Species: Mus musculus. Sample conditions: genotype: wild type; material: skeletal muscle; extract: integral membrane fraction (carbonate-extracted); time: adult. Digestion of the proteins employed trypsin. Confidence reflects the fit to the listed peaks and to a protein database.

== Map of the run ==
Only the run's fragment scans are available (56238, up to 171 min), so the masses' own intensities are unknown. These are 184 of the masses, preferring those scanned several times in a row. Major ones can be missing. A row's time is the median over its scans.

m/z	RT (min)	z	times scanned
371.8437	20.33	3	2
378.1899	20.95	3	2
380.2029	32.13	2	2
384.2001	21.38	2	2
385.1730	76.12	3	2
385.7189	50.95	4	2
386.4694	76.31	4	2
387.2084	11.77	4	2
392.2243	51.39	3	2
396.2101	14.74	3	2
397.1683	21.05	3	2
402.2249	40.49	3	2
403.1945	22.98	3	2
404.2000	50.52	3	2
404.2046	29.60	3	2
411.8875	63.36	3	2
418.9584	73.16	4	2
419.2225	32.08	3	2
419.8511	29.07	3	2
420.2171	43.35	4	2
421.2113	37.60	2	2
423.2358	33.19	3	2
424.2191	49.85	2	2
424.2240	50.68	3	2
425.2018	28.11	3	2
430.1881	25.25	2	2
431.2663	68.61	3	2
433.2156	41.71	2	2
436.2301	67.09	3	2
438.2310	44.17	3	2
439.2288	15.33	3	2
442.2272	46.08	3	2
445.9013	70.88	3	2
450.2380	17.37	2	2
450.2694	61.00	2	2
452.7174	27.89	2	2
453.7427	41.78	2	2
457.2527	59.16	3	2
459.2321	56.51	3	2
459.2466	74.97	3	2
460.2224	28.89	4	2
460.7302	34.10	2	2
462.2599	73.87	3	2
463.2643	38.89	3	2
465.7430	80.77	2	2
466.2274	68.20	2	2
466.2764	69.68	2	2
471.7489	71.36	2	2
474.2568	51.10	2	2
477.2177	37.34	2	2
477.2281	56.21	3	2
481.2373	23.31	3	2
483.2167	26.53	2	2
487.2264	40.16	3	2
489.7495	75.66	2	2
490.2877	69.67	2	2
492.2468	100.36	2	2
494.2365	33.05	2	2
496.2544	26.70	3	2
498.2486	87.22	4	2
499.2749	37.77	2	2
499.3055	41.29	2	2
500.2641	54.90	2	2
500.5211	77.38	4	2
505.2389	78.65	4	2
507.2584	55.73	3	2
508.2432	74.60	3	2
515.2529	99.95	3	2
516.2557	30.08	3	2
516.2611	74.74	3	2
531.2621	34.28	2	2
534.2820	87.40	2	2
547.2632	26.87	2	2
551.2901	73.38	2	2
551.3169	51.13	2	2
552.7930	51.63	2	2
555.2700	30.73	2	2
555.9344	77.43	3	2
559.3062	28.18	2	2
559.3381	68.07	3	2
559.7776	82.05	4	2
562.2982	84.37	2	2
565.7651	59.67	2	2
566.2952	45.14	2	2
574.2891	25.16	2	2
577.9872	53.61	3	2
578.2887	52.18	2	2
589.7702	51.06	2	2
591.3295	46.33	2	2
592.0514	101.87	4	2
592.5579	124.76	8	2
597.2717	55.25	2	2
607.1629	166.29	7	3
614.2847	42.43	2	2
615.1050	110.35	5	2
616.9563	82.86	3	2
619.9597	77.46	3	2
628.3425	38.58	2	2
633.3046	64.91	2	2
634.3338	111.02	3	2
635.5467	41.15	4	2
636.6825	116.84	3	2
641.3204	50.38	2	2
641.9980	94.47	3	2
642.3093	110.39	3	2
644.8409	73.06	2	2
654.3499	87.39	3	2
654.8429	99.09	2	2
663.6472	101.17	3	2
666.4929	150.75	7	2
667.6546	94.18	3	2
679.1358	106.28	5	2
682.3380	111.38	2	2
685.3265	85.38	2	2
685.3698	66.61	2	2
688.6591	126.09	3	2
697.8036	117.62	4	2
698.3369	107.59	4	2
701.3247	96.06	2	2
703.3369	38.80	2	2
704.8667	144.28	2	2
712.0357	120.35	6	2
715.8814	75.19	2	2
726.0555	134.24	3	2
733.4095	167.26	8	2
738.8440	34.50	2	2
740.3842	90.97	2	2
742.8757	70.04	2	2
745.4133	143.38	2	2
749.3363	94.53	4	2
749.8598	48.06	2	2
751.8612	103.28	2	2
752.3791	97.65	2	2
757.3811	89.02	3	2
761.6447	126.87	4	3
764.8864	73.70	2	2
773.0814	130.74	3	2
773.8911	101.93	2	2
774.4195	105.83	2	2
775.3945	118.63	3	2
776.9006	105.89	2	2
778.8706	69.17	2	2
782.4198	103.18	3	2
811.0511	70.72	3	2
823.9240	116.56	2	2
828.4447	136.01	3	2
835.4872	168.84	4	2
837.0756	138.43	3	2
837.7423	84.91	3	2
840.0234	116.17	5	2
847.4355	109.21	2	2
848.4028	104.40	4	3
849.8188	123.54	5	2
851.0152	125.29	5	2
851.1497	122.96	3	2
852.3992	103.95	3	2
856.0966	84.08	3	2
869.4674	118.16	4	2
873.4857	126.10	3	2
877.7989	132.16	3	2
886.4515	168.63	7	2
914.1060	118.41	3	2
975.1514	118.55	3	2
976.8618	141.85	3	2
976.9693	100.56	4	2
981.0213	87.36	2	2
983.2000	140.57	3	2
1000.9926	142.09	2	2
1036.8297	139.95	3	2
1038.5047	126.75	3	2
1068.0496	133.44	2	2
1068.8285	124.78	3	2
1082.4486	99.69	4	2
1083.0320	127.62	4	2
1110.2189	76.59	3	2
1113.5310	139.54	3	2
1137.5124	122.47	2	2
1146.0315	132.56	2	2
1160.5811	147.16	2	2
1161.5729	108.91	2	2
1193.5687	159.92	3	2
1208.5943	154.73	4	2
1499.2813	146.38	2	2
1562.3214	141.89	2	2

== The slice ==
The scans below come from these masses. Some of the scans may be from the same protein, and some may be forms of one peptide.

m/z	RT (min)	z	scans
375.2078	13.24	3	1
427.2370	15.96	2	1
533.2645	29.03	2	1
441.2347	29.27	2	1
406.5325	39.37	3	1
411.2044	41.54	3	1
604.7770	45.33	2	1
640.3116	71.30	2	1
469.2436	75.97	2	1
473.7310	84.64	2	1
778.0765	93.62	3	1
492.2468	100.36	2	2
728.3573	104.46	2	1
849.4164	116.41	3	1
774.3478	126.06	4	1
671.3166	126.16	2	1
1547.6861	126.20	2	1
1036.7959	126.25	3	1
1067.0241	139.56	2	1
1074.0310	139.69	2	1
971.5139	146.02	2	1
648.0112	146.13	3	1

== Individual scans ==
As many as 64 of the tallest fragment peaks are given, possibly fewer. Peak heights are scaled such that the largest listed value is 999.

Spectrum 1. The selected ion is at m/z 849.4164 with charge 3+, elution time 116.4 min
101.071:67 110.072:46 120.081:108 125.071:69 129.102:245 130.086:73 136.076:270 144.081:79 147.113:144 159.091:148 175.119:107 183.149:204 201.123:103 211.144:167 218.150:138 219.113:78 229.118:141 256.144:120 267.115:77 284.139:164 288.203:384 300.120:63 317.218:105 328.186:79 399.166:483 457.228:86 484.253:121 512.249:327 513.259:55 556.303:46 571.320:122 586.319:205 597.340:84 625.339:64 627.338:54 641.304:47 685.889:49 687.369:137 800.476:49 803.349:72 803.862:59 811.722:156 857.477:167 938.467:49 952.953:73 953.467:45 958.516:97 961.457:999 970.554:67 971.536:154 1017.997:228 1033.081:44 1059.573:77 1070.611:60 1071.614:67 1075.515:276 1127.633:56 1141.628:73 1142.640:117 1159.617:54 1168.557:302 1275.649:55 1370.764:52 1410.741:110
Suggested sequence: LPWDIPEQC[+57.0215]REAIENSYQVAK (probable, 90%)
Annotated peaks: y16^2+ = 961.457; internal PWD = 399.166; b4 = 512.249; y19^2+ = 1168.557; y18^2+ = 1075.515; Y immonium = 136.076; y1-H2O = 129.102; y17^2+ = 1017.997; a2 = 183.149; b2 = 211.144; internal PW = 284.139; y20^3+ = 811.722; W immonium = 159.091; y1 = 147.113; internal DI = 229.118; y2 = 218.150; a4 = 484.253; internal PW-CO = 256.144; y3 = 317.218; y2-NH3 = 201.123; a5 = 597.340; y16-NH3^2+ = 952.953; y1-NH3 = 130.086; Q immonium = 101.071; b5 = 625.339; y8 = 938.467
Probable second peptide in the scan: STEEC[+57.0215]LSYFGVSETTGLTPDQVK (3+, m/z 850.06): y5 = 586.319; y6 = 687.369; y8 = 857.477; y9 = 958.516; y10 = 1059.573; y12 = 1275.649

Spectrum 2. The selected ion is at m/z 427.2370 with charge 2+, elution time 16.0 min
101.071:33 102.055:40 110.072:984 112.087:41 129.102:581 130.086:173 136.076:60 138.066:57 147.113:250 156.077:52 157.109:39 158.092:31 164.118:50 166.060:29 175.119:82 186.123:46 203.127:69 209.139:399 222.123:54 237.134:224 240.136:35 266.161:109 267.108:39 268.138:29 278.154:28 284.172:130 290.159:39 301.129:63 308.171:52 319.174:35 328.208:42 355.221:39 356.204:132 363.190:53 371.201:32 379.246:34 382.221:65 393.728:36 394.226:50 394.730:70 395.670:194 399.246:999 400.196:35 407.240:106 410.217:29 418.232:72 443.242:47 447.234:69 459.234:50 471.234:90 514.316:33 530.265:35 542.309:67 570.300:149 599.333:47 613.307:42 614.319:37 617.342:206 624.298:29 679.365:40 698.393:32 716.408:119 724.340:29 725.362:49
Suggested sequence: HVAVYHK (confident, 99%)
Annotated peaks: H immonium = 110.072; y1-H2O = 129.102; a2 = 209.139; y1 = 147.113; b2 = 237.134; y5 = 617.342; y1-NH3 = 130.086; b5 = 570.300; y2 = 284.172; y6 = 716.408; y2-H2O = 266.161; b4 = 407.240; internal AVYH = 471.234; precursor-H2O^2+ = 418.232; y3 = 447.234; a5 = 542.309; internal YH = 301.129; Y immonium = 136.076; b3 = 308.171; b3-H2O = 290.159; internal VYH = 400.196; a4 = 379.246

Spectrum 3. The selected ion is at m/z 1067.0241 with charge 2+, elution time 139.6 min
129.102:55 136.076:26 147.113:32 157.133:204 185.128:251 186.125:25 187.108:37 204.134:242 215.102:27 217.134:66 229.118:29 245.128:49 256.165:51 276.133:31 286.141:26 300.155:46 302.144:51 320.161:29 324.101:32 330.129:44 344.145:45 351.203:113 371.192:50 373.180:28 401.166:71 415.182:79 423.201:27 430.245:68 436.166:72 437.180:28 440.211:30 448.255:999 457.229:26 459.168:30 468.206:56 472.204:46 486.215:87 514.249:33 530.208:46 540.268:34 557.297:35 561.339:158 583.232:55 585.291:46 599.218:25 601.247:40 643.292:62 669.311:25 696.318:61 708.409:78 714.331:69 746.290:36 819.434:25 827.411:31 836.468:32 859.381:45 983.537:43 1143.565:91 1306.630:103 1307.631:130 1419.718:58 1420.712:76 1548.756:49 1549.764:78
Suggested sequence: ALADDVELYC[+57.0215]FQFLPFGK (confident, 99%)
Annotated peaks: y4 = 448.255; b2 = 185.128; y2 = 204.134; a2 = 157.133; y5 = 561.339; y10 iso1 = 1307.631; y3 = 351.203; y10 = 1306.630; y9 = 1143.565; b5 = 486.215; internal LADD = 415.182; y6 = 708.409; y12 iso1 = 1549.764; y11 iso1 = 1420.712; internal C[+57.0215]FQ = 436.166; internal ADDV = 401.166; b7 = 714.331; y4-H2O = 430.245; internal PF-CO = 217.134; b7-H2O = 696.318; y11 = 1419.718; b5-H2O = 468.206; y1-H2O = 129.102; internal C[+57.0215]FQF = 583.232; b3 = 256.165; b4 = 371.192; y12 = 1548.756; internal PF = 245.128; internal LAD = 300.155; b6 = 585.291; internal DVE = 344.145; internal DDV = 330.129; y8 = 983.537; y2-NH3 = 187.108; a6 = 557.297; y1 = 147.113; y7 = 836.468; internal YC[+57.0215] = 324.101; internal FQ = 276.133; b8 = 827.411; internal VE = 229.118; internal DV = 215.102; internal FQF = 423.201; internal DVEL = 457.229; Y immonium = 136.076; y7-NH3 = 819.434; y2-H2O = 186.125

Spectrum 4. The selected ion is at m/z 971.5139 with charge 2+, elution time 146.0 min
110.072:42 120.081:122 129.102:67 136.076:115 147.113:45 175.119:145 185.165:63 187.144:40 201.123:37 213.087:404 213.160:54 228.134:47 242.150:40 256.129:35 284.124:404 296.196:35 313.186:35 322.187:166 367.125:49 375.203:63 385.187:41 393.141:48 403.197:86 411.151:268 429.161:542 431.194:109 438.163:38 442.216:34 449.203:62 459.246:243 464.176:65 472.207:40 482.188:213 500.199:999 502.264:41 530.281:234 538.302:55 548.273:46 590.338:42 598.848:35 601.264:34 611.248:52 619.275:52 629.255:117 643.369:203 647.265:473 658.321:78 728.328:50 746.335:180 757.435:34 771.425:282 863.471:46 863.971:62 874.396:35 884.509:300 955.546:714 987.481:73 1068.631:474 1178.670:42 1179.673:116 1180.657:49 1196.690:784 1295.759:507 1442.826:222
Suggested sequence: [+27.9949]-TSPDAFVQIALQLAHFR (likely, 75%); or TS[+27.9949]PDAFVQIALQLAHFR (unlikely, 10%); or T[+27.9949]SPDAFVQIALQLAHFR (unlikely, 5%)
These differ only in where the modification sits.
Annotated peaks, taking the likeliest candidate: b5 = 500.199; y10 = 1196.690; y8 = 955.546; b4 = 429.161; y11 = 1295.759; y9 = 1068.631; b6 = 647.265; internal PD = 213.087; internal PDA = 284.124; y7 = 884.509; y6 = 771.425; b4-H2O = 411.151; y3 = 459.246; y4 = 530.281; y12 = 1442.826; b5-H2O = 482.188; y5 = 643.369; b7 = 746.335; y2 = 322.187; y1 = 175.119; F immonium = 120.081; b6-H2O = 629.255; y10-NH3 = 1179.673; internal PDAF = 431.194; internal PDAFVQ = 658.321; b9 = 987.481; internal FVQ = 375.203; y15^2+ iso1 = 863.971; a6 = 619.275; b7-H2O = 728.328; internal VQ = 228.134; y15^2+ = 863.471; H immonium = 110.072; y10-NH3^2+ = 590.338; internal QI = 242.150; a5 = 472.207; y10^2+ = 598.848; internal QIA = 313.186; b8 = 874.396; y3-NH3 = 442.216; y13^2+ = 757.435

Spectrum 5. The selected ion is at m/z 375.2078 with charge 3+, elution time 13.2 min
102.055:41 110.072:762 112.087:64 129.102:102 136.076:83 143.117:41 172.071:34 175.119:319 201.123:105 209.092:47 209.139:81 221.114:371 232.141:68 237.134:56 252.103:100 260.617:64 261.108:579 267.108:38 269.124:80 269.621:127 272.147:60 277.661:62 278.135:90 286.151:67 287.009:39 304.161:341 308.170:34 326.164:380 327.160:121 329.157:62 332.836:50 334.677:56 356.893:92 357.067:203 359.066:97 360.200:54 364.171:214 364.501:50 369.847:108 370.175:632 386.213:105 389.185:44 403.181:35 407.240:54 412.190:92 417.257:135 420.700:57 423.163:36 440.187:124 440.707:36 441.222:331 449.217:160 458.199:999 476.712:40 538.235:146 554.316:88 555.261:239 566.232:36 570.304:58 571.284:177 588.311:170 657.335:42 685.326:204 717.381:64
Relative to scan 2, this peptide measures about 270.14 Da heavier. The peaks in common include scan 2's b2, b3, b4 and b5. Shifted by that mass: that scan's y1 to 417.257 (y3 here), y2 to 554.316 (y4 here), y3 to 717.381 (y5 here).
Suggested sequence: HVAVYHK[+57.0215]GR (likely, 75%)
Annotated peaks: H immonium = 110.072; y1 = 175.119; y3 = 417.257; y4 = 554.316; Y immonium = 136.076; a2 = 209.139; y2 = 232.141; y5 = 717.381; R-NH3 immonium = 112.087; y4^2+ = 277.661; b5 = 570.304; b2 = 237.134; b4 = 407.240; b3 = 308.170

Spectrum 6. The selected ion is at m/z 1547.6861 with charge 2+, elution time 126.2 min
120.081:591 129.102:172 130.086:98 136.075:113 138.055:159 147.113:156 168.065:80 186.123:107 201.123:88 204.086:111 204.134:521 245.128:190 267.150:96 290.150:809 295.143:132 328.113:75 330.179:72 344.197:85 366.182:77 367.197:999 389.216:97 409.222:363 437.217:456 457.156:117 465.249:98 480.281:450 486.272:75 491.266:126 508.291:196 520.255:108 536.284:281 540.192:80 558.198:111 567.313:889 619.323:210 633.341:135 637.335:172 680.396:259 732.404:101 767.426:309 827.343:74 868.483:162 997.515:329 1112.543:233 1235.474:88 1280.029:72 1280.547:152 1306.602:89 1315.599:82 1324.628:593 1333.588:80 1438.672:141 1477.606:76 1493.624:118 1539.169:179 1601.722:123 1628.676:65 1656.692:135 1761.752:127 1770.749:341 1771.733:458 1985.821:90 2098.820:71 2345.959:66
Suggested sequence: AAFFVTLDEDSHC[+57.0215]YNPDDETSLSLYGK (confident, 99%)
Annotated peaks: y3 = 367.197; y5 = 567.313; b3 = 290.150; y12 = 1324.628; F immonium = 120.081; y2 = 204.134; b4 = 437.217; y4 = 480.281; a4 = 409.222; b15 = 1770.749; y9 = 997.515; y7 = 767.426; b5 = 536.284; y6 = 680.396; y10 = 1112.543; b6-H2O = 619.323; a5 = 508.291; precursor-NH3^2+ = 1539.169; y1-H2O = 129.102; b6 = 637.335; y8 = 868.483; y1 = 147.113; y13 = 1438.672; b14 = 1656.692; internal FF = 295.143; y15 = 1761.752; y14 = 1601.722; b13 = 1493.624; internal PDDE = 457.156; Y immonium = 136.075; internal PDDET = 558.198; y2-H2O = 186.123; b7-H2O = 732.404; internal AFFV = 465.249; y1-NH3 = 130.086; internal FF-CO = 267.150; y17 = 1985.821; y12-H2O = 1306.602; internal VT = 201.123; b12-H2O = 1315.599; b12 = 1333.588; internal AFF = 366.182; internal PDD = 328.113; y22^2+ = 1280.029

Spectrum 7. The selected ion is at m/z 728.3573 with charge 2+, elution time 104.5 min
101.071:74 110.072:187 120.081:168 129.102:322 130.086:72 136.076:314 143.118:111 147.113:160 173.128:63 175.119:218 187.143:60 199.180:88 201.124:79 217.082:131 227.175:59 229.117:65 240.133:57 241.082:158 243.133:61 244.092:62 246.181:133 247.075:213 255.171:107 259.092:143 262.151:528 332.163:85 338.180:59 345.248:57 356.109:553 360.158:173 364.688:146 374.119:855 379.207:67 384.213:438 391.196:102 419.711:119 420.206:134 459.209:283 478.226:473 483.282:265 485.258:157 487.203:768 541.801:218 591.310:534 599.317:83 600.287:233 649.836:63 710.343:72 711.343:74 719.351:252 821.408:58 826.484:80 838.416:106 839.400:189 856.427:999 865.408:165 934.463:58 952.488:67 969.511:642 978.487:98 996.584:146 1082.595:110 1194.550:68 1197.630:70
Suggested sequence: [+27.9949]-ETDLLQHLSESR (probable, 90%)
Annotated peaks: y7 = 856.427; b3 = 374.119; b4 = 487.203; y8 = 969.511; b3-H2O = 356.109; y5 = 591.310; y2 = 262.151; y4 = 478.226; a4 = 459.209; precursor-H2O^2+ = 719.351; b5 = 600.287; y1 = 175.119; y9^2+ = 541.801; y7-NH3 = 839.400; H immonium = 110.072; b7 = 865.408; b2-H2O = 241.082; y8^2+ = 485.258; y6^2+ = 364.688; b2 = 259.092; y7-NH3^2+ = 420.206; internal TD = 217.082; y7-H2O^2+ = 419.711; y9 = 1082.595; y7-H2O = 838.416; y3 = 391.196; b8 = 978.487; internal LL-CO = 199.180; y10^2+ = 599.317; internal LS = 201.124; Q immonium = 101.071; y6-NH3 = 711.343; y10 = 1197.630; y8-NH3 = 952.488; internal LQH = 379.207; internal DL = 229.117; y11^2+ = 649.836; internal LS-CO = 173.128; internal HLS = 338.180; internal LL = 227.175

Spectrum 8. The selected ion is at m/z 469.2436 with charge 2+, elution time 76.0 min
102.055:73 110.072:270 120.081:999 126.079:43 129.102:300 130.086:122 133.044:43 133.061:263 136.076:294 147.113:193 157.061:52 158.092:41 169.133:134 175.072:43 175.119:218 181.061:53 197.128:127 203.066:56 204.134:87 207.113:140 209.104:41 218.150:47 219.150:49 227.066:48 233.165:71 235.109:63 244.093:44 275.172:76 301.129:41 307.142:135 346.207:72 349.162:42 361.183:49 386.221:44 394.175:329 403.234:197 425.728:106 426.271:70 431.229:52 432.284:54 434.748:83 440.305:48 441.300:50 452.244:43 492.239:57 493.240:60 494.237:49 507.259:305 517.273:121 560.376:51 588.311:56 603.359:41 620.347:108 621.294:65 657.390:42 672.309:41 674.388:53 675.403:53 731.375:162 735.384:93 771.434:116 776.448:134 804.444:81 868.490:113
Suggested sequence: SFT[-18.0106]LISC[+57.0215]K (probable, 85%)
Annotated peaks: F immonium = 120.081; y3 = 394.175; y4 = 507.259; y1-H2O = 129.102; a4 = 403.234; y1 = 147.113; a2 = 207.113; y2 = 307.142; y1-NH3 = 130.086; y5 = 620.347; y7^2+ = 425.728; b2 = 235.109; b4 = 431.229; C(cam) immonium = 133.044

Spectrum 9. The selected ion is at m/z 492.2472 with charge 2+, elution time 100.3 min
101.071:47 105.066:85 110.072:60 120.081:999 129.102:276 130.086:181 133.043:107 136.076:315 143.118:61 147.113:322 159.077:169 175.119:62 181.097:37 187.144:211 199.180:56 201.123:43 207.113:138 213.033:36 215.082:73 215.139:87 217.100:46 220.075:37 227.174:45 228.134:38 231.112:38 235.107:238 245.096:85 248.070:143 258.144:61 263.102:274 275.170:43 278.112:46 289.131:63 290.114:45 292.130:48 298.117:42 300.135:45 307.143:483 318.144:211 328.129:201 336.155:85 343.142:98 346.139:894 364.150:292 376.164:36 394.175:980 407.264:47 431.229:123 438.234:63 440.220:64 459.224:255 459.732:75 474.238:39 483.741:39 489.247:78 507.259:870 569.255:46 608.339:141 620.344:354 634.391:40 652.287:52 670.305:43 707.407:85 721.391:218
Against scan 8, this peptide measures about 46.01 Da heavier. Shared peaks include scan 8's y1, y2, y3, y4 and y5.
Suggested sequence: [+27.9949]-SFTLISC[+57.0215]K (probable, 90%)
Annotated peaks: F immonium = 120.081; y3 = 394.175; b3-H2O = 346.139; y4 = 507.259; y2 = 307.143; y5 = 620.344; y1 = 147.113; b3 = 364.150; y1-H2O = 129.102; b2 = 263.102; b4-H2O = 459.224; a2 = 235.107; y6 = 721.391; internal TL-CO = 187.144; y1-NH3 = 130.086; internal SC[+57.0215] = 248.070; C(cam) immonium = 133.043; internal TL = 215.139; a3 = 336.155; y4-H2O = 489.247; y2-H2O = 289.131; internal LI-CO = 199.180; y2-NH3 = 290.114; internal LI = 227.174; internal IS = 201.123; internal LISC[+57.0215] = 474.238; internal SC[+57.0215]-CO = 220.075; y3-H2O = 376.164

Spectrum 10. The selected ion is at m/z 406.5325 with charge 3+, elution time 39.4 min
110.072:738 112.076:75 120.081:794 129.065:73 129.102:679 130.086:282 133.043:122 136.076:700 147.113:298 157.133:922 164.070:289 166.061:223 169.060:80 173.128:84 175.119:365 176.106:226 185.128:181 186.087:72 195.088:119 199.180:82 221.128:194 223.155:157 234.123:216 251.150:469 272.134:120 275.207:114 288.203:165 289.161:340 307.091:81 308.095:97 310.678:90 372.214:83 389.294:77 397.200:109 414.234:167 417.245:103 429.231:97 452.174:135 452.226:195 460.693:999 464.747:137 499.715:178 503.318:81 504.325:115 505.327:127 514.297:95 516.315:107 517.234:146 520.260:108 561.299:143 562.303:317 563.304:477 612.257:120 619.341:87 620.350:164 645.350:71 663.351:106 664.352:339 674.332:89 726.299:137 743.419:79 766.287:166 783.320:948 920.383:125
Suggested sequence: ALLHGNC[+57.0215]YNR (confident, 99%)
Annotated peaks: y7^2+ = 460.693; y6 = 783.320; a2 = 157.133; H immonium = 110.072; Y immonium = 136.076; internal LH = 251.150; y1 = 175.119; y2 = 289.161; y3 = 452.226; b2 = 185.128; y6-NH3 = 766.287; internal LH-CO = 223.155; y8^2+ = 517.234; y5 = 726.299; y7-NH3^2+ = 452.174; y7 = 920.383; C(cam) immonium = 133.043; y2-NH3 = 272.134; y4 = 612.257; internal HG = 195.088

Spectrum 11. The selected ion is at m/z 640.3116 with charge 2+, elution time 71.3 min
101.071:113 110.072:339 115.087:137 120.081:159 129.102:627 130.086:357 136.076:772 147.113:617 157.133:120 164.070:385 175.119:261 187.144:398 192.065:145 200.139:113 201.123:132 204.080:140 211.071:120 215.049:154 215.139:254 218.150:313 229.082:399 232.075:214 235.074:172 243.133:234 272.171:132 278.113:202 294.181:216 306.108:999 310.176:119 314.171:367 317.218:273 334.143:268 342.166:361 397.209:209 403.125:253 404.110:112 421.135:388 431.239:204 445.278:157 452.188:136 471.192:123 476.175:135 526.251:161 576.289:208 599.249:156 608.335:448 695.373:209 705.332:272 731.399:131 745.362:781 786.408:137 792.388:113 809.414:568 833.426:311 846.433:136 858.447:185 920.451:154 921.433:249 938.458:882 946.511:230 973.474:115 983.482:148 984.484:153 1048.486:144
Compared with scan 1, this peptide measures about 1266.62 Da lighter. The peaks in common include that scan's y1, y2, y3 and y8.
Suggested sequence: [+27.9949]-EAIENSYQVAK (probable, 90%)
Annotated peaks: y8 = 938.458; Y immonium = 136.076; y1-H2O = 129.102; y1 = 147.113; y7 = 809.414; y5 = 608.335; b2 = 229.082; a3 = 314.171; b3 = 342.166; y1-NH3 = 130.086; y2 = 218.150; y3 = 317.218; y8-NH3 = 921.433; y6 = 695.373; y4 = 445.278; y8-H2O = 920.451; y2-NH3 = 201.123; b2-H2O = 211.071; y2-H2O = 200.139; y7-NH3 = 792.388; Q immonium = 101.071

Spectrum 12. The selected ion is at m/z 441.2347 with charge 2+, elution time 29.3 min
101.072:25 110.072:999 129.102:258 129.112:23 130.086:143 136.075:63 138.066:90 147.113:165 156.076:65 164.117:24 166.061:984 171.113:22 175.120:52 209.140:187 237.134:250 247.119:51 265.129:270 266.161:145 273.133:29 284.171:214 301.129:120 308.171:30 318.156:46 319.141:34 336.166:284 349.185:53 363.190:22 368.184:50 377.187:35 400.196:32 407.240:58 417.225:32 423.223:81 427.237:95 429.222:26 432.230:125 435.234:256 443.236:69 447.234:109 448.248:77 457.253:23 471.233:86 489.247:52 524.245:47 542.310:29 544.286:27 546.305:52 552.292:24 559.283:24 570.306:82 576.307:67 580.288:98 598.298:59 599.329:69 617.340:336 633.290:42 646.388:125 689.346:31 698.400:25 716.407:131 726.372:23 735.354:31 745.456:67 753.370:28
Compared with scan 2, the neutral mass is about 28.00 Da heavier. The peaks in common include scan 2's y1, y2, y3, y5 and y6. Moved by the same mass: that scan's b2 to 265.129, b3 to 336.166, b4 to 435.234, b5 to 598.298.
Suggested sequence: [+27.9949]-HVAVYHK (probable, 85%)
Annotated peaks: H immonium = 110.072; b1 = 166.061; y5 = 617.340; b3 = 336.166; b2 = 265.129; y1-H2O = 129.102; b4 = 435.234; a2 = 237.134; y2 = 284.171; y1 = 147.113; y2-H2O = 266.161; y1-NH3 = 130.086; y6 = 716.407; precursor-H2O^2+ = 432.230; internal YH = 301.129; y3 = 447.234; b5-H2O = 580.288; a1 = 138.066; internal AVYH = 471.233; a5 = 570.306; Y immonium = 136.075; b5 = 598.298; a4 = 407.240; y4 = 546.305; b2-H2O = 247.119; b6^2+ = 368.184; b3-H2O = 318.156; internal VYH = 400.196; b4-H2O = 417.225; b6 = 735.354; a3 = 308.171; internal YH-CO = 273.133; y3-H2O = 429.222; internal VA = 171.113

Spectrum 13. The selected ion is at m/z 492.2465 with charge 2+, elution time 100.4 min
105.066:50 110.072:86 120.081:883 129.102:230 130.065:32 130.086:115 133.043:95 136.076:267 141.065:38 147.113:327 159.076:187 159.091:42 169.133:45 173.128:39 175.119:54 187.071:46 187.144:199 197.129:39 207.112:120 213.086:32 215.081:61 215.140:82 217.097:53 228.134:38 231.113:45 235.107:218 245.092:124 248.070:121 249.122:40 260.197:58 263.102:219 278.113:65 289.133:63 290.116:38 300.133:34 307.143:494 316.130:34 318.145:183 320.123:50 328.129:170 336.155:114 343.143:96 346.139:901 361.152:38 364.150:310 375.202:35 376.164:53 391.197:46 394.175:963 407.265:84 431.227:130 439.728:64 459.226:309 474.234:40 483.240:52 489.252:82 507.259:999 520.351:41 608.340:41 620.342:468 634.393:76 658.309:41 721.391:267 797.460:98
The same precursor as scan 9 and at about the same time. The peaks in common include that scan's b2, b3, y1, y2, y3, y4, y5 and y6.
Suggested sequence: [+27.9949]-SFTLISC[+57.0215]K (probable, 90%)
Annotated peaks: y4 = 507.259; y3 = 394.175; b3-H2O = 346.139; F immonium = 120.081; y2 = 307.143; y5 = 620.342; y1 = 147.113; b3 = 364.150; b4-H2O = 459.226; y6 = 721.391; y1-H2O = 129.102; b2 = 263.102; a2 = 235.107; internal TL-CO = 187.144; b2-H2O = 245.092; internal SC[+57.0215] = 248.070; y1-NH3 = 130.086; a3 = 336.155; internal ISC[+57.0215]-H2O = 343.143; C(cam) immonium = 133.043; y4-H2O = 489.252; internal TL = 215.140; y2-H2O = 289.133; y3-H2O = 376.164; precursor-H2O^2+ = 483.240; internal FT-H2O = 231.113; internal FT = 249.122; internal LISC[+57.0215] = 474.234; internal TL-H2O = 197.129; internal ISC[+57.0215] = 361.152; y2-NH3 = 290.116

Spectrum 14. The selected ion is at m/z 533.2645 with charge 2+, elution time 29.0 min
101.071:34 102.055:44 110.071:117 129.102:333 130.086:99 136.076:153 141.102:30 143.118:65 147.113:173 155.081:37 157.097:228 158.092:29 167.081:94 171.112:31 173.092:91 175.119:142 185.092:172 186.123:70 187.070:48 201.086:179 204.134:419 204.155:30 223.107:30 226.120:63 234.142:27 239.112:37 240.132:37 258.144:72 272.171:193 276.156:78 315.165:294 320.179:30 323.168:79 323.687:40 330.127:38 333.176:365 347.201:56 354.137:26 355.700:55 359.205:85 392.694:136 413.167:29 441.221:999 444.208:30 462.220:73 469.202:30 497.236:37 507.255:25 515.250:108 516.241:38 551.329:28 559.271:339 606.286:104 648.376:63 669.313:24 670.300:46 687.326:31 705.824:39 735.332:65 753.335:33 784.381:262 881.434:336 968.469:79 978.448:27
Suggested sequence: PSPPQPGEEK (confident, 99%)
Annotated peaks: y8^2+ = 441.221; y5 = 559.271; y8 = 881.434; y1-H2O = 129.102; y7 = 784.381; a2 = 157.097; y1 = 147.113; b2 = 185.092; y7^2+ = 392.694; internal PPQPGE = 606.286; y1-NH3 = 130.086; b2-H2O = 167.081; y9 = 968.469; y2 = 276.156; y4 = 462.220; y2-H2O = 258.144; internal PQ = 226.120; internal GE = 187.070; y6-NH3 = 670.300; E immonium = 102.055; internal PG = 155.081; Q immonium = 101.071; y6 = 687.326; y4-H2O = 444.208; internal PGEE = 413.167; b5 = 507.255; y6-H2O = 669.313

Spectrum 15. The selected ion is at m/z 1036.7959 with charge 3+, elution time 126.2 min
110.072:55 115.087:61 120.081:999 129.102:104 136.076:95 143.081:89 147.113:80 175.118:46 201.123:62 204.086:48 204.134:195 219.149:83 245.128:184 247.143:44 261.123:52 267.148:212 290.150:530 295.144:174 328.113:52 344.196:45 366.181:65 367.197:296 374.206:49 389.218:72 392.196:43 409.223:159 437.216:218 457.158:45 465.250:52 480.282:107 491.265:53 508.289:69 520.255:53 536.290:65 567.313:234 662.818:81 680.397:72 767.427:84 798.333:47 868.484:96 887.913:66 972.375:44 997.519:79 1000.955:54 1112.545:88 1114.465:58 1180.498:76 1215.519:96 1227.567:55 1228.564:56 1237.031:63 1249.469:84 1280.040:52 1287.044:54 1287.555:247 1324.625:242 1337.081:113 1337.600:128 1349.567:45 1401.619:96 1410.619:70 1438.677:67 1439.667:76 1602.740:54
Compared with scan 6, this peptide measures about 14.01 Da heavier. Recurring here: that scan's y5, y6, y7, y8, y9, y10, y12 and y13. Moved by the same mass, divided by the ion's charge: scan 6's y22^2+ to 1287.044.
Suggested sequence: AAFFVTLDEDSHC[+71.0371]YNPDDETSLSLYGK (likely, 65%)
Annotated peaks: F immonium = 120.081; b3 = 290.150; y3 = 367.197; y12 = 1324.625; y5 = 567.313; b4 = 437.216; internal FF-CO = 267.148; y2 = 204.134; internal FF = 295.144; a4 = 409.223; y4 = 480.282; y1-H2O = 129.102; y24-NH3^2+ = 1401.619; y8 = 868.484; Y immonium = 136.076; b2 = 143.081; y10 = 1112.545; y7 = 767.427; internal FV-CO = 219.149; y12^2+ = 662.818; y1 = 147.113; y9 = 997.519; y6 = 680.397; a5 = 508.289; y13 = 1438.677; internal AFF = 366.181; b5 = 536.290; internal VT = 201.123; a2 = 115.087; y11 iso1 = 1228.564; H immonium = 110.072; y11 = 1227.567; y22^2+ = 1287.044; internal PDD = 328.113; internal AFFV = 465.250; internal PDDE = 457.158; internal FV = 247.143

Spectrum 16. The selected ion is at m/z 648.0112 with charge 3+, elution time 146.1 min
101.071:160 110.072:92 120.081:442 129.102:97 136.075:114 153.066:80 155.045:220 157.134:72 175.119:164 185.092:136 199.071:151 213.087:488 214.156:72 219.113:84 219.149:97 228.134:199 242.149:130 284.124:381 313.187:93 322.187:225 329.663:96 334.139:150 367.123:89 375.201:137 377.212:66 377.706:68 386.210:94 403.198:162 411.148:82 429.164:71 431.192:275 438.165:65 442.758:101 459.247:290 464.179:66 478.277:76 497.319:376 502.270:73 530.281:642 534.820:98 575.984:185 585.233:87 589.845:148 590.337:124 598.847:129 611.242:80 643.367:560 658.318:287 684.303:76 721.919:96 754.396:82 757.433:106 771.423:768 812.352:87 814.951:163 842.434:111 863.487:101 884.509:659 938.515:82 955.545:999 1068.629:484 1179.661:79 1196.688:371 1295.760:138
Suggested sequence: [+27.9949]-TSPDAFVQIALQLAHFR (possible, 60%); or TS[+27.9949]PDAFVQIALQLAHFR (unlikely, 20%); or T[+27.9949]SPDAFVQIALQLAHFR (unlikely, 10%)
These differ only in where the modification sits.
Annotated peaks, taking the likeliest candidate: y8 = 955.545; y6 = 771.423; y7 = 884.509; y4 = 530.281; y5 = 643.367; internal PD = 213.087; y9 = 1068.629; F immonium = 120.081; internal PDA = 284.124; y10 = 1196.688; y3 = 459.247; internal PDAFVQ = 658.318; internal PDAF = 431.192; y2 = 322.187; internal VQ = 228.134; y15^3+ = 575.984; y1 = 175.119; y14^2+ = 814.951; Q immonium = 101.071; b2-H2O = 199.071; internal DAF = 334.139; y11 = 1295.760; internal FVQ = 375.201; internal SP = 185.092; internal QI = 242.149; y10^2+ = 598.847; y10-NH3^2+ = 590.337; y13^2+ = 757.433; y7^2+ = 442.758; y9^2+ = 534.820; y12^2+ = 721.919; internal QIA = 313.187; H immonium = 110.072; internal AF = 219.113; y6-NH3 = 754.396; b4-H2O = 411.148; y8-NH3 = 938.515; y10-NH3 = 1179.661; y8^2+ = 478.277; internal QI-CO = 214.156; b4 = 429.164; y6-NH3^2+ = 377.706

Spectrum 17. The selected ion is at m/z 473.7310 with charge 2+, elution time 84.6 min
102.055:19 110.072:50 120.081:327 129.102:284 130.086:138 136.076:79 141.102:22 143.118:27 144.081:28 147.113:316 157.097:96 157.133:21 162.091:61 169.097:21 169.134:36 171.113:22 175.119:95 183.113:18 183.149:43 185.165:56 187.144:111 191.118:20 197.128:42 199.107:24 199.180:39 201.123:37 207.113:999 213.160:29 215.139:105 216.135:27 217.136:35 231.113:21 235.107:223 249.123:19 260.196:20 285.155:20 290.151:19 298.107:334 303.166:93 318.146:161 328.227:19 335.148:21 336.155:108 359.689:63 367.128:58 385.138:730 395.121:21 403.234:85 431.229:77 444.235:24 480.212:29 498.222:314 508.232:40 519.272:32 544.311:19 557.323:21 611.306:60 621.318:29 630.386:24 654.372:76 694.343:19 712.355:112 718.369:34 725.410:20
Suggested sequence: SFTLISC[+47.9847]K (probable, 90%)
Annotated peaks: a2 = 207.113; y3 = 385.138; y2 = 298.107; F immonium = 120.081; y1 = 147.113; y4 = 498.222; y1-H2O = 129.102; b2 = 235.107; b3-H2O = 318.146; y1-NH3 = 130.086; y6 = 712.355; internal TL-CO = 187.144; b3 = 336.155; internal TL = 215.139; b4-H2O = 431.229; y5 = 611.306; y3-H2O = 367.128; internal TL-H2O = 197.128; internal IS = 201.123; y4-H2O = 480.212; internal FT-H2O = 231.113; b5-H2O = 544.311; y6-H2O = 694.343; internal FT = 249.123; internal IS-H2O = 183.113

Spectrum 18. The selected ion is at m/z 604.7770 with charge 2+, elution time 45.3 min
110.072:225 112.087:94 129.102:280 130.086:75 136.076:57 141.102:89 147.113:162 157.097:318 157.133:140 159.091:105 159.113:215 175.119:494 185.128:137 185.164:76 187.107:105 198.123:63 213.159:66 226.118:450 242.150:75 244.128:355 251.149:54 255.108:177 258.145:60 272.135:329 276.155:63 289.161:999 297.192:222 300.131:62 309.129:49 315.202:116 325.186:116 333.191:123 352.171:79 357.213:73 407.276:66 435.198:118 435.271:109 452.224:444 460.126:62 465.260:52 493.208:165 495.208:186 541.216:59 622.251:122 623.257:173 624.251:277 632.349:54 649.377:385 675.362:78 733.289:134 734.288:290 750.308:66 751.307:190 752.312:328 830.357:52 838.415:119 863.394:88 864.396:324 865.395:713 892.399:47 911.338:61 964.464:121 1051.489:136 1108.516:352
Relative to scan 10, this peptide measures about 9.04 Da lighter. The peaks in common include scan 10's b2, y1, y2 and y3. Shifted by that mass: that scan's y7 to 911.338.
Suggested sequence: ALLHGNC[+47.9847]YNR (probable, 85%)
Annotated peaks: y2 = 289.161; y1 = 175.119; y3 = 452.224; y2-NH3 = 272.135; H immonium = 110.072; a2 = 157.133; b2 = 185.128; y3-NH3 = 435.198; b4 = 435.271; R-NH3 immonium = 112.087; a4 = 407.276; internal HGNC[+47.9847] = 460.126; y7 = 911.338; Y immonium = 136.076; internal HGN = 309.129

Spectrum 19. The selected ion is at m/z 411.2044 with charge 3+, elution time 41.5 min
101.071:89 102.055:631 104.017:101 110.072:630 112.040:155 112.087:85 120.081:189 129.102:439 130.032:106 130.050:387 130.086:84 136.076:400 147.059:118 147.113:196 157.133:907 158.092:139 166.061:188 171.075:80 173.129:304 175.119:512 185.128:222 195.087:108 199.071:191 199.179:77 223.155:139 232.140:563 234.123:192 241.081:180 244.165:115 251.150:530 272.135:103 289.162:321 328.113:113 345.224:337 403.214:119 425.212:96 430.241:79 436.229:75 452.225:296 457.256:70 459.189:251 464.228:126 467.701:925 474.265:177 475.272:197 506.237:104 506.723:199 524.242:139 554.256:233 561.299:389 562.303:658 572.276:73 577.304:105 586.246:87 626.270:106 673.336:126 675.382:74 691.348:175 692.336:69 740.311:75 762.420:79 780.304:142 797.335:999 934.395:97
Relative to scan 10, the neutral mass is about 14.02 Da heavier. Shared peaks include scan 10's b2, y1, y2 and y3. Shifted by that mass, divided by the ion's charge: scan 10's y4 to 626.270, y5 to 740.311, y6 to 797.335, y7 to 934.395, y7^2+ to 467.701.
Suggested sequence: ALLHGNC[+71.0371]YNR (probable, 90%)
Annotated peaks: y6 = 797.335; y7^2+ = 467.701; a2 = 157.133; H immonium = 110.072; internal LH = 251.150; y1 = 175.119; Y immonium = 136.076; y2 = 289.162; y3 = 452.225; y7-NH3^2+ = 459.189; b2 = 185.128; y6-NH3 = 780.304; y8^2+ = 524.242; y1-NH3 = 158.092; internal LH-CO = 223.155; internal HG = 195.087; y4 = 626.270; y2-NH3 = 272.135; y7 = 934.395; R-NH3 immonium = 112.087; y5 = 740.311; y9-NH3^2+ = 572.276

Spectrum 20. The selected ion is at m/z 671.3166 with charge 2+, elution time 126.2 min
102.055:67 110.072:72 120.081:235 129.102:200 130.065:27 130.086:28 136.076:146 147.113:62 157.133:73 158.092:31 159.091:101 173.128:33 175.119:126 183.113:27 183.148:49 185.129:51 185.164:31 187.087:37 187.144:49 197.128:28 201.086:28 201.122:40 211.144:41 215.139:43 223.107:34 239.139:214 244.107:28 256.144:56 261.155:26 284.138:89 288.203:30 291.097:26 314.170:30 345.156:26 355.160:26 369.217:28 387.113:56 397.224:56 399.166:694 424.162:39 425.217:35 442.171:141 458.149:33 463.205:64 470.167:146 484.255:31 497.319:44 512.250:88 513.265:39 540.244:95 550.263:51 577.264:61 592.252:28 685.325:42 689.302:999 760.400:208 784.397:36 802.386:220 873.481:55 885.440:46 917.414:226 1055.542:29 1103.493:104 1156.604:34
Suggested sequence: [+27.9949]-LPWDIPEQC[+57.0215]R (probable, 85%)
Annotated peaks: y5 = 689.302; internal PWD = 399.166; y7 = 917.414; y6 = 802.386; b2 = 239.139; y1 = 175.119; y8 = 1103.493; W immonium = 159.091; b4 = 540.244; a4 = 512.250; E immonium = 102.055; y3 = 463.205; a3 = 397.224; a2 = 211.144; b3 = 425.217; y1-NH3 = 158.092; y4 = 592.252; internal PEQ = 355.160; y5^2+ = 345.156

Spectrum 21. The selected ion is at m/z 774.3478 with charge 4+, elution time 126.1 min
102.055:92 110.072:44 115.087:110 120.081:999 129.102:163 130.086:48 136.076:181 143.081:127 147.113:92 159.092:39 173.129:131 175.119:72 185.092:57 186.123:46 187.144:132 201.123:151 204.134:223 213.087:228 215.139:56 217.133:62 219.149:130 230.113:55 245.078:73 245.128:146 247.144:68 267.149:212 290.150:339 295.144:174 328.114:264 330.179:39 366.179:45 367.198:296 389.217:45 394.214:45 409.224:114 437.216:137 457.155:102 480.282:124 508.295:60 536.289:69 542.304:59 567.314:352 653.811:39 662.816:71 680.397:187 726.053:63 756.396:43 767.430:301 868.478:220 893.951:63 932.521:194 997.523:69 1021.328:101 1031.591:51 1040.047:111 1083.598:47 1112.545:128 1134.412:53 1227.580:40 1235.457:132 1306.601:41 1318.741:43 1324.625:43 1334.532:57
The same neutral mass as scan 6, in a different charge state and at about the same time. The peaks in common include that scan's y4, y5, y6, y7, y8, y9, y10 and y12.
Suggested sequence: AAFFVTLDEDSHC[+57.0215]YNPDDETSLSLYGK (confident, 99%)
Annotated peaks: F immonium = 120.081; y5 = 567.314; b3 = 290.150; y7 = 767.430; y3 = 367.198; internal PDD = 328.114; internal PD = 213.087; y2 = 204.134; y8 = 868.478; internal FF-CO = 267.149; y6 = 680.397; Y immonium = 136.076; internal FF = 295.144; y1-H2O = 129.102; internal VT = 201.123; b4 = 437.216; internal TL-CO = 187.144; internal VT-CO = 173.129; internal FV-CO = 219.149; y10 = 1112.545; b2 = 143.081; y4 = 480.282; a4 = 409.224; a2 = 115.087; internal PDDE = 457.155; E immonium = 102.055; y1 = 147.113; internal DE = 245.078; y12^2+ = 662.816; b5 = 536.289; y9 = 997.523; internal FV = 247.144; a5 = 508.295; internal PD-CO = 185.092; internal TL = 215.139; y1-NH3 = 130.086; y2-H2O = 186.123; internal AFF = 366.179; internal FFV = 394.214; H immonium = 110.072; y12 = 1324.625; y11 = 1227.580; y12-H2O^2+ = 653.811

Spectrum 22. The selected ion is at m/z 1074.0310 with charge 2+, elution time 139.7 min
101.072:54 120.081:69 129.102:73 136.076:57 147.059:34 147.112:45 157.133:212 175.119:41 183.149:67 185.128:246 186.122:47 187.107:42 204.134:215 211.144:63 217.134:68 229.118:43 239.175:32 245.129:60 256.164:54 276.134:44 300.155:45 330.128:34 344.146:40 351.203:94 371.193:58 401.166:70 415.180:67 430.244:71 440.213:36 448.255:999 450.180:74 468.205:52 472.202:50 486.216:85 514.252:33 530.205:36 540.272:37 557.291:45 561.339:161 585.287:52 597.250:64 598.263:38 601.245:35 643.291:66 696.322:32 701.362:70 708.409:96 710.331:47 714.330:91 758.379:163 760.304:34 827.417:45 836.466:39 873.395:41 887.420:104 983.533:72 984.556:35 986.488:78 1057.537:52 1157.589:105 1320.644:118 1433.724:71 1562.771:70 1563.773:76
Against scan 3, the neutral mass is about 14.01 Da heavier. The peaks in common include scan 3's y1, y2, y3, y4, y5, y6, y7 and y8. Shifted by that mass: that scan's y9 to 1157.589, y10 to 1320.644, y11 to 1433.724, y12 to 1562.771.
Suggested sequence: ALADDVELYC[+71.0371]FQFLPFGK (probable, 90%)
Annotated peaks: y4 = 448.255; b2 = 185.128; y2 = 204.134; a2 = 157.133; y5 = 561.339; y10 = 1320.644; y9 = 1157.589; y6 = 708.409; y3 = 351.203; b7 = 714.330; b5 = 486.216; y12 iso1 = 1563.773; internal C[+71.0371]FQ = 450.180; y1-H2O = 129.102; y8 = 983.533; y4-H2O = 430.244; y11 = 1433.724; internal ADDV = 401.166; y12 = 1562.771; F immonium = 120.081; internal PF-CO = 217.134; internal LADD = 415.180; internal LP-CO = 183.149; internal C[+71.0371]FQF = 597.250; internal LP = 211.144; internal PF = 245.129; b4 = 371.193; Y immonium = 136.076; Q immonium = 101.072; b3 = 256.164; b6 = 585.287; b5-H2O = 468.205; y2-H2O = 186.122; b8 = 827.417; y1 = 147.112; internal LAD = 300.155; a6 = 557.291; internal FQ = 276.134; internal VE = 229.118; y2-NH3 = 187.107; internal DVE = 344.146; y7 = 836.466; internal DDV = 330.128; b7-H2O = 696.322

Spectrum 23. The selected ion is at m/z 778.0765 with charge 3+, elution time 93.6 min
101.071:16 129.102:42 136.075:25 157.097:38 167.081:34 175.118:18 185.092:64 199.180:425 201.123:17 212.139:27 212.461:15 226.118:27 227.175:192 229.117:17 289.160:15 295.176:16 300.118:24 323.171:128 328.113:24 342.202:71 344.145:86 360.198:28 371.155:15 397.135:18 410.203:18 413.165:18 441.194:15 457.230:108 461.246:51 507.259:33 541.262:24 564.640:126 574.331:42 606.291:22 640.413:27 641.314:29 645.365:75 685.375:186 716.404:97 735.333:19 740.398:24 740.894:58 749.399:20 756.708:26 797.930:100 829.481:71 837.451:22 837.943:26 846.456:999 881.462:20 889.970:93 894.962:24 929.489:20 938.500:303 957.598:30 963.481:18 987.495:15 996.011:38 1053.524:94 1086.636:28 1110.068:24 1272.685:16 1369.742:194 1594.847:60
Suggested sequence: ILDDPSPPQPGEEKLAALTAGGR (confident, 99%)
Annotated peaks: y17^2+ = 846.456; a2 = 199.180; y19^2+ = 938.500; y14 = 1369.742; b2 = 227.175; y14^2+ = 685.375; internal PPQ = 323.171; b4 = 457.230; y16^2+ = 797.930; y8 = 716.404; y21^2+ = 1053.524; y18^2+ = 889.970; internal LDD = 344.145; y7 = 645.365; b3 = 342.202; y9 = 829.481; internal PS = 185.092; y16 = 1594.847; y15-NH3^2+ = 740.894; y5 = 461.246; y6 = 574.331; internal PS-CO = 157.097; y20^2+ = 996.011; internal PS-H2O = 167.081; internal PSPPQ = 507.259; b6 = 641.314; y11 = 1086.636; y4 = 360.198; internal PQ = 226.118; y17-NH3^2+ = 837.943; y22^2+ = 1110.068; internal PGEEK = 541.262; internal DDP = 328.113; internal DPS = 300.118; y15-H2O^2+ = 740.398; internal PPQPGE = 606.291; y17-H2O^2+ = 837.451; y15^2+ = 749.399; y18-NH3^2+ = 881.462; y19-H2O^2+ = 929.489; internal SPPQ = 410.203; y1 = 175.118; b9 = 963.481; internal PGEE = 413.165; internal LD = 229.117; internal LD-CO = 201.123; y13 = 1272.685; Q immonium = 101.071; y3 = 289.160; y20-NH3^2+ = 987.495

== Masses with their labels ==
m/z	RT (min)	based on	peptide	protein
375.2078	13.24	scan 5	HVAVYHK[+57.0215]GR (uncertain)	Cpt1b, if the peptide is right
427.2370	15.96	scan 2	HVAVYHK	Cpt1b
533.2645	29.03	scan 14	PSPPQPGEEK	Cpt1b
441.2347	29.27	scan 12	[+27.9949]-HVAVYHK	Cpt1b
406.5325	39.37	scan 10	ALLHGNC[+57.0215]YNR	Cpt1b
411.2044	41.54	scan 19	ALLHGNC[+71.0371]YNR	Cpt1b
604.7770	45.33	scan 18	ALLHGNC[+47.9847]YNR	Cpt1b
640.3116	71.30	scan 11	[+27.9949]-EAIENSYQVAK	Cpt1b
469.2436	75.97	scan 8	SFT[-18.0106]LISC[+57.0215]K	Cpt1b
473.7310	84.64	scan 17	SFTLISC[+47.9847]K	Cpt1b
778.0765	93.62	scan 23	ILDDPSPPQPGEEKLAALTAGGR	Cpt1b
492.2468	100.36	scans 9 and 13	[+27.9949]-SFTLISC[+57.0215]K	Cpt1b
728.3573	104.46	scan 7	[+27.9949]-ETDLLQHLSESR	Cpt1b
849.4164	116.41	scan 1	LPWDIPEQC[+57.0215]REAIENSYQVAK	Cpt1b
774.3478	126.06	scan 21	AAFFVTLDEDSHC[+57.0215]YNPDDETSLSLYGK	Cpt1b
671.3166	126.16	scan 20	[+27.9949]-LPWDIPEQC[+57.0215]R	Cpt1b
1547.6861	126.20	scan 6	AAFFVTLDEDSHC[+57.0215]YNPDDETSLSLYGK	Cpt1b
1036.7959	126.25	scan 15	AAFFVTLDEDSHC[+71.0371]YNPDDETSLSLYGK (uncertain)	Cpt1b, if the peptide is right
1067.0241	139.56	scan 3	ALADDVELYC[+57.0215]FQFLPFGK	Cpt1b
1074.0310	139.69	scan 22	ALADDVELYC[+71.0371]FQFLPFGK	Cpt1b
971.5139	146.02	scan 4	[+27.9949]-TSPDAFVQIALQLAHFR (site uncertain)	Cpt1b
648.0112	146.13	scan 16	[+27.9949]-TSPDAFVQIALQLAHFR (site uncertain)	Cpt1b

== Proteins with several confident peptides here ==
- Scans 1, 2, 3, 4, 6, 7, 8, 9, 10, 11, 12, 13, 14, 16, 17, 18, 19, 20, 21, 22 and 23: 12 peptides of Carnitine O-palmitoyltransferase 1, muscle isoform (Cpt1b, Q924X2). These scans cover residues 322-340, 367-389, 415-451, 456-463, 518-556 and 564-580 of its 772 residues. Scans 5 and 15 may belong here too.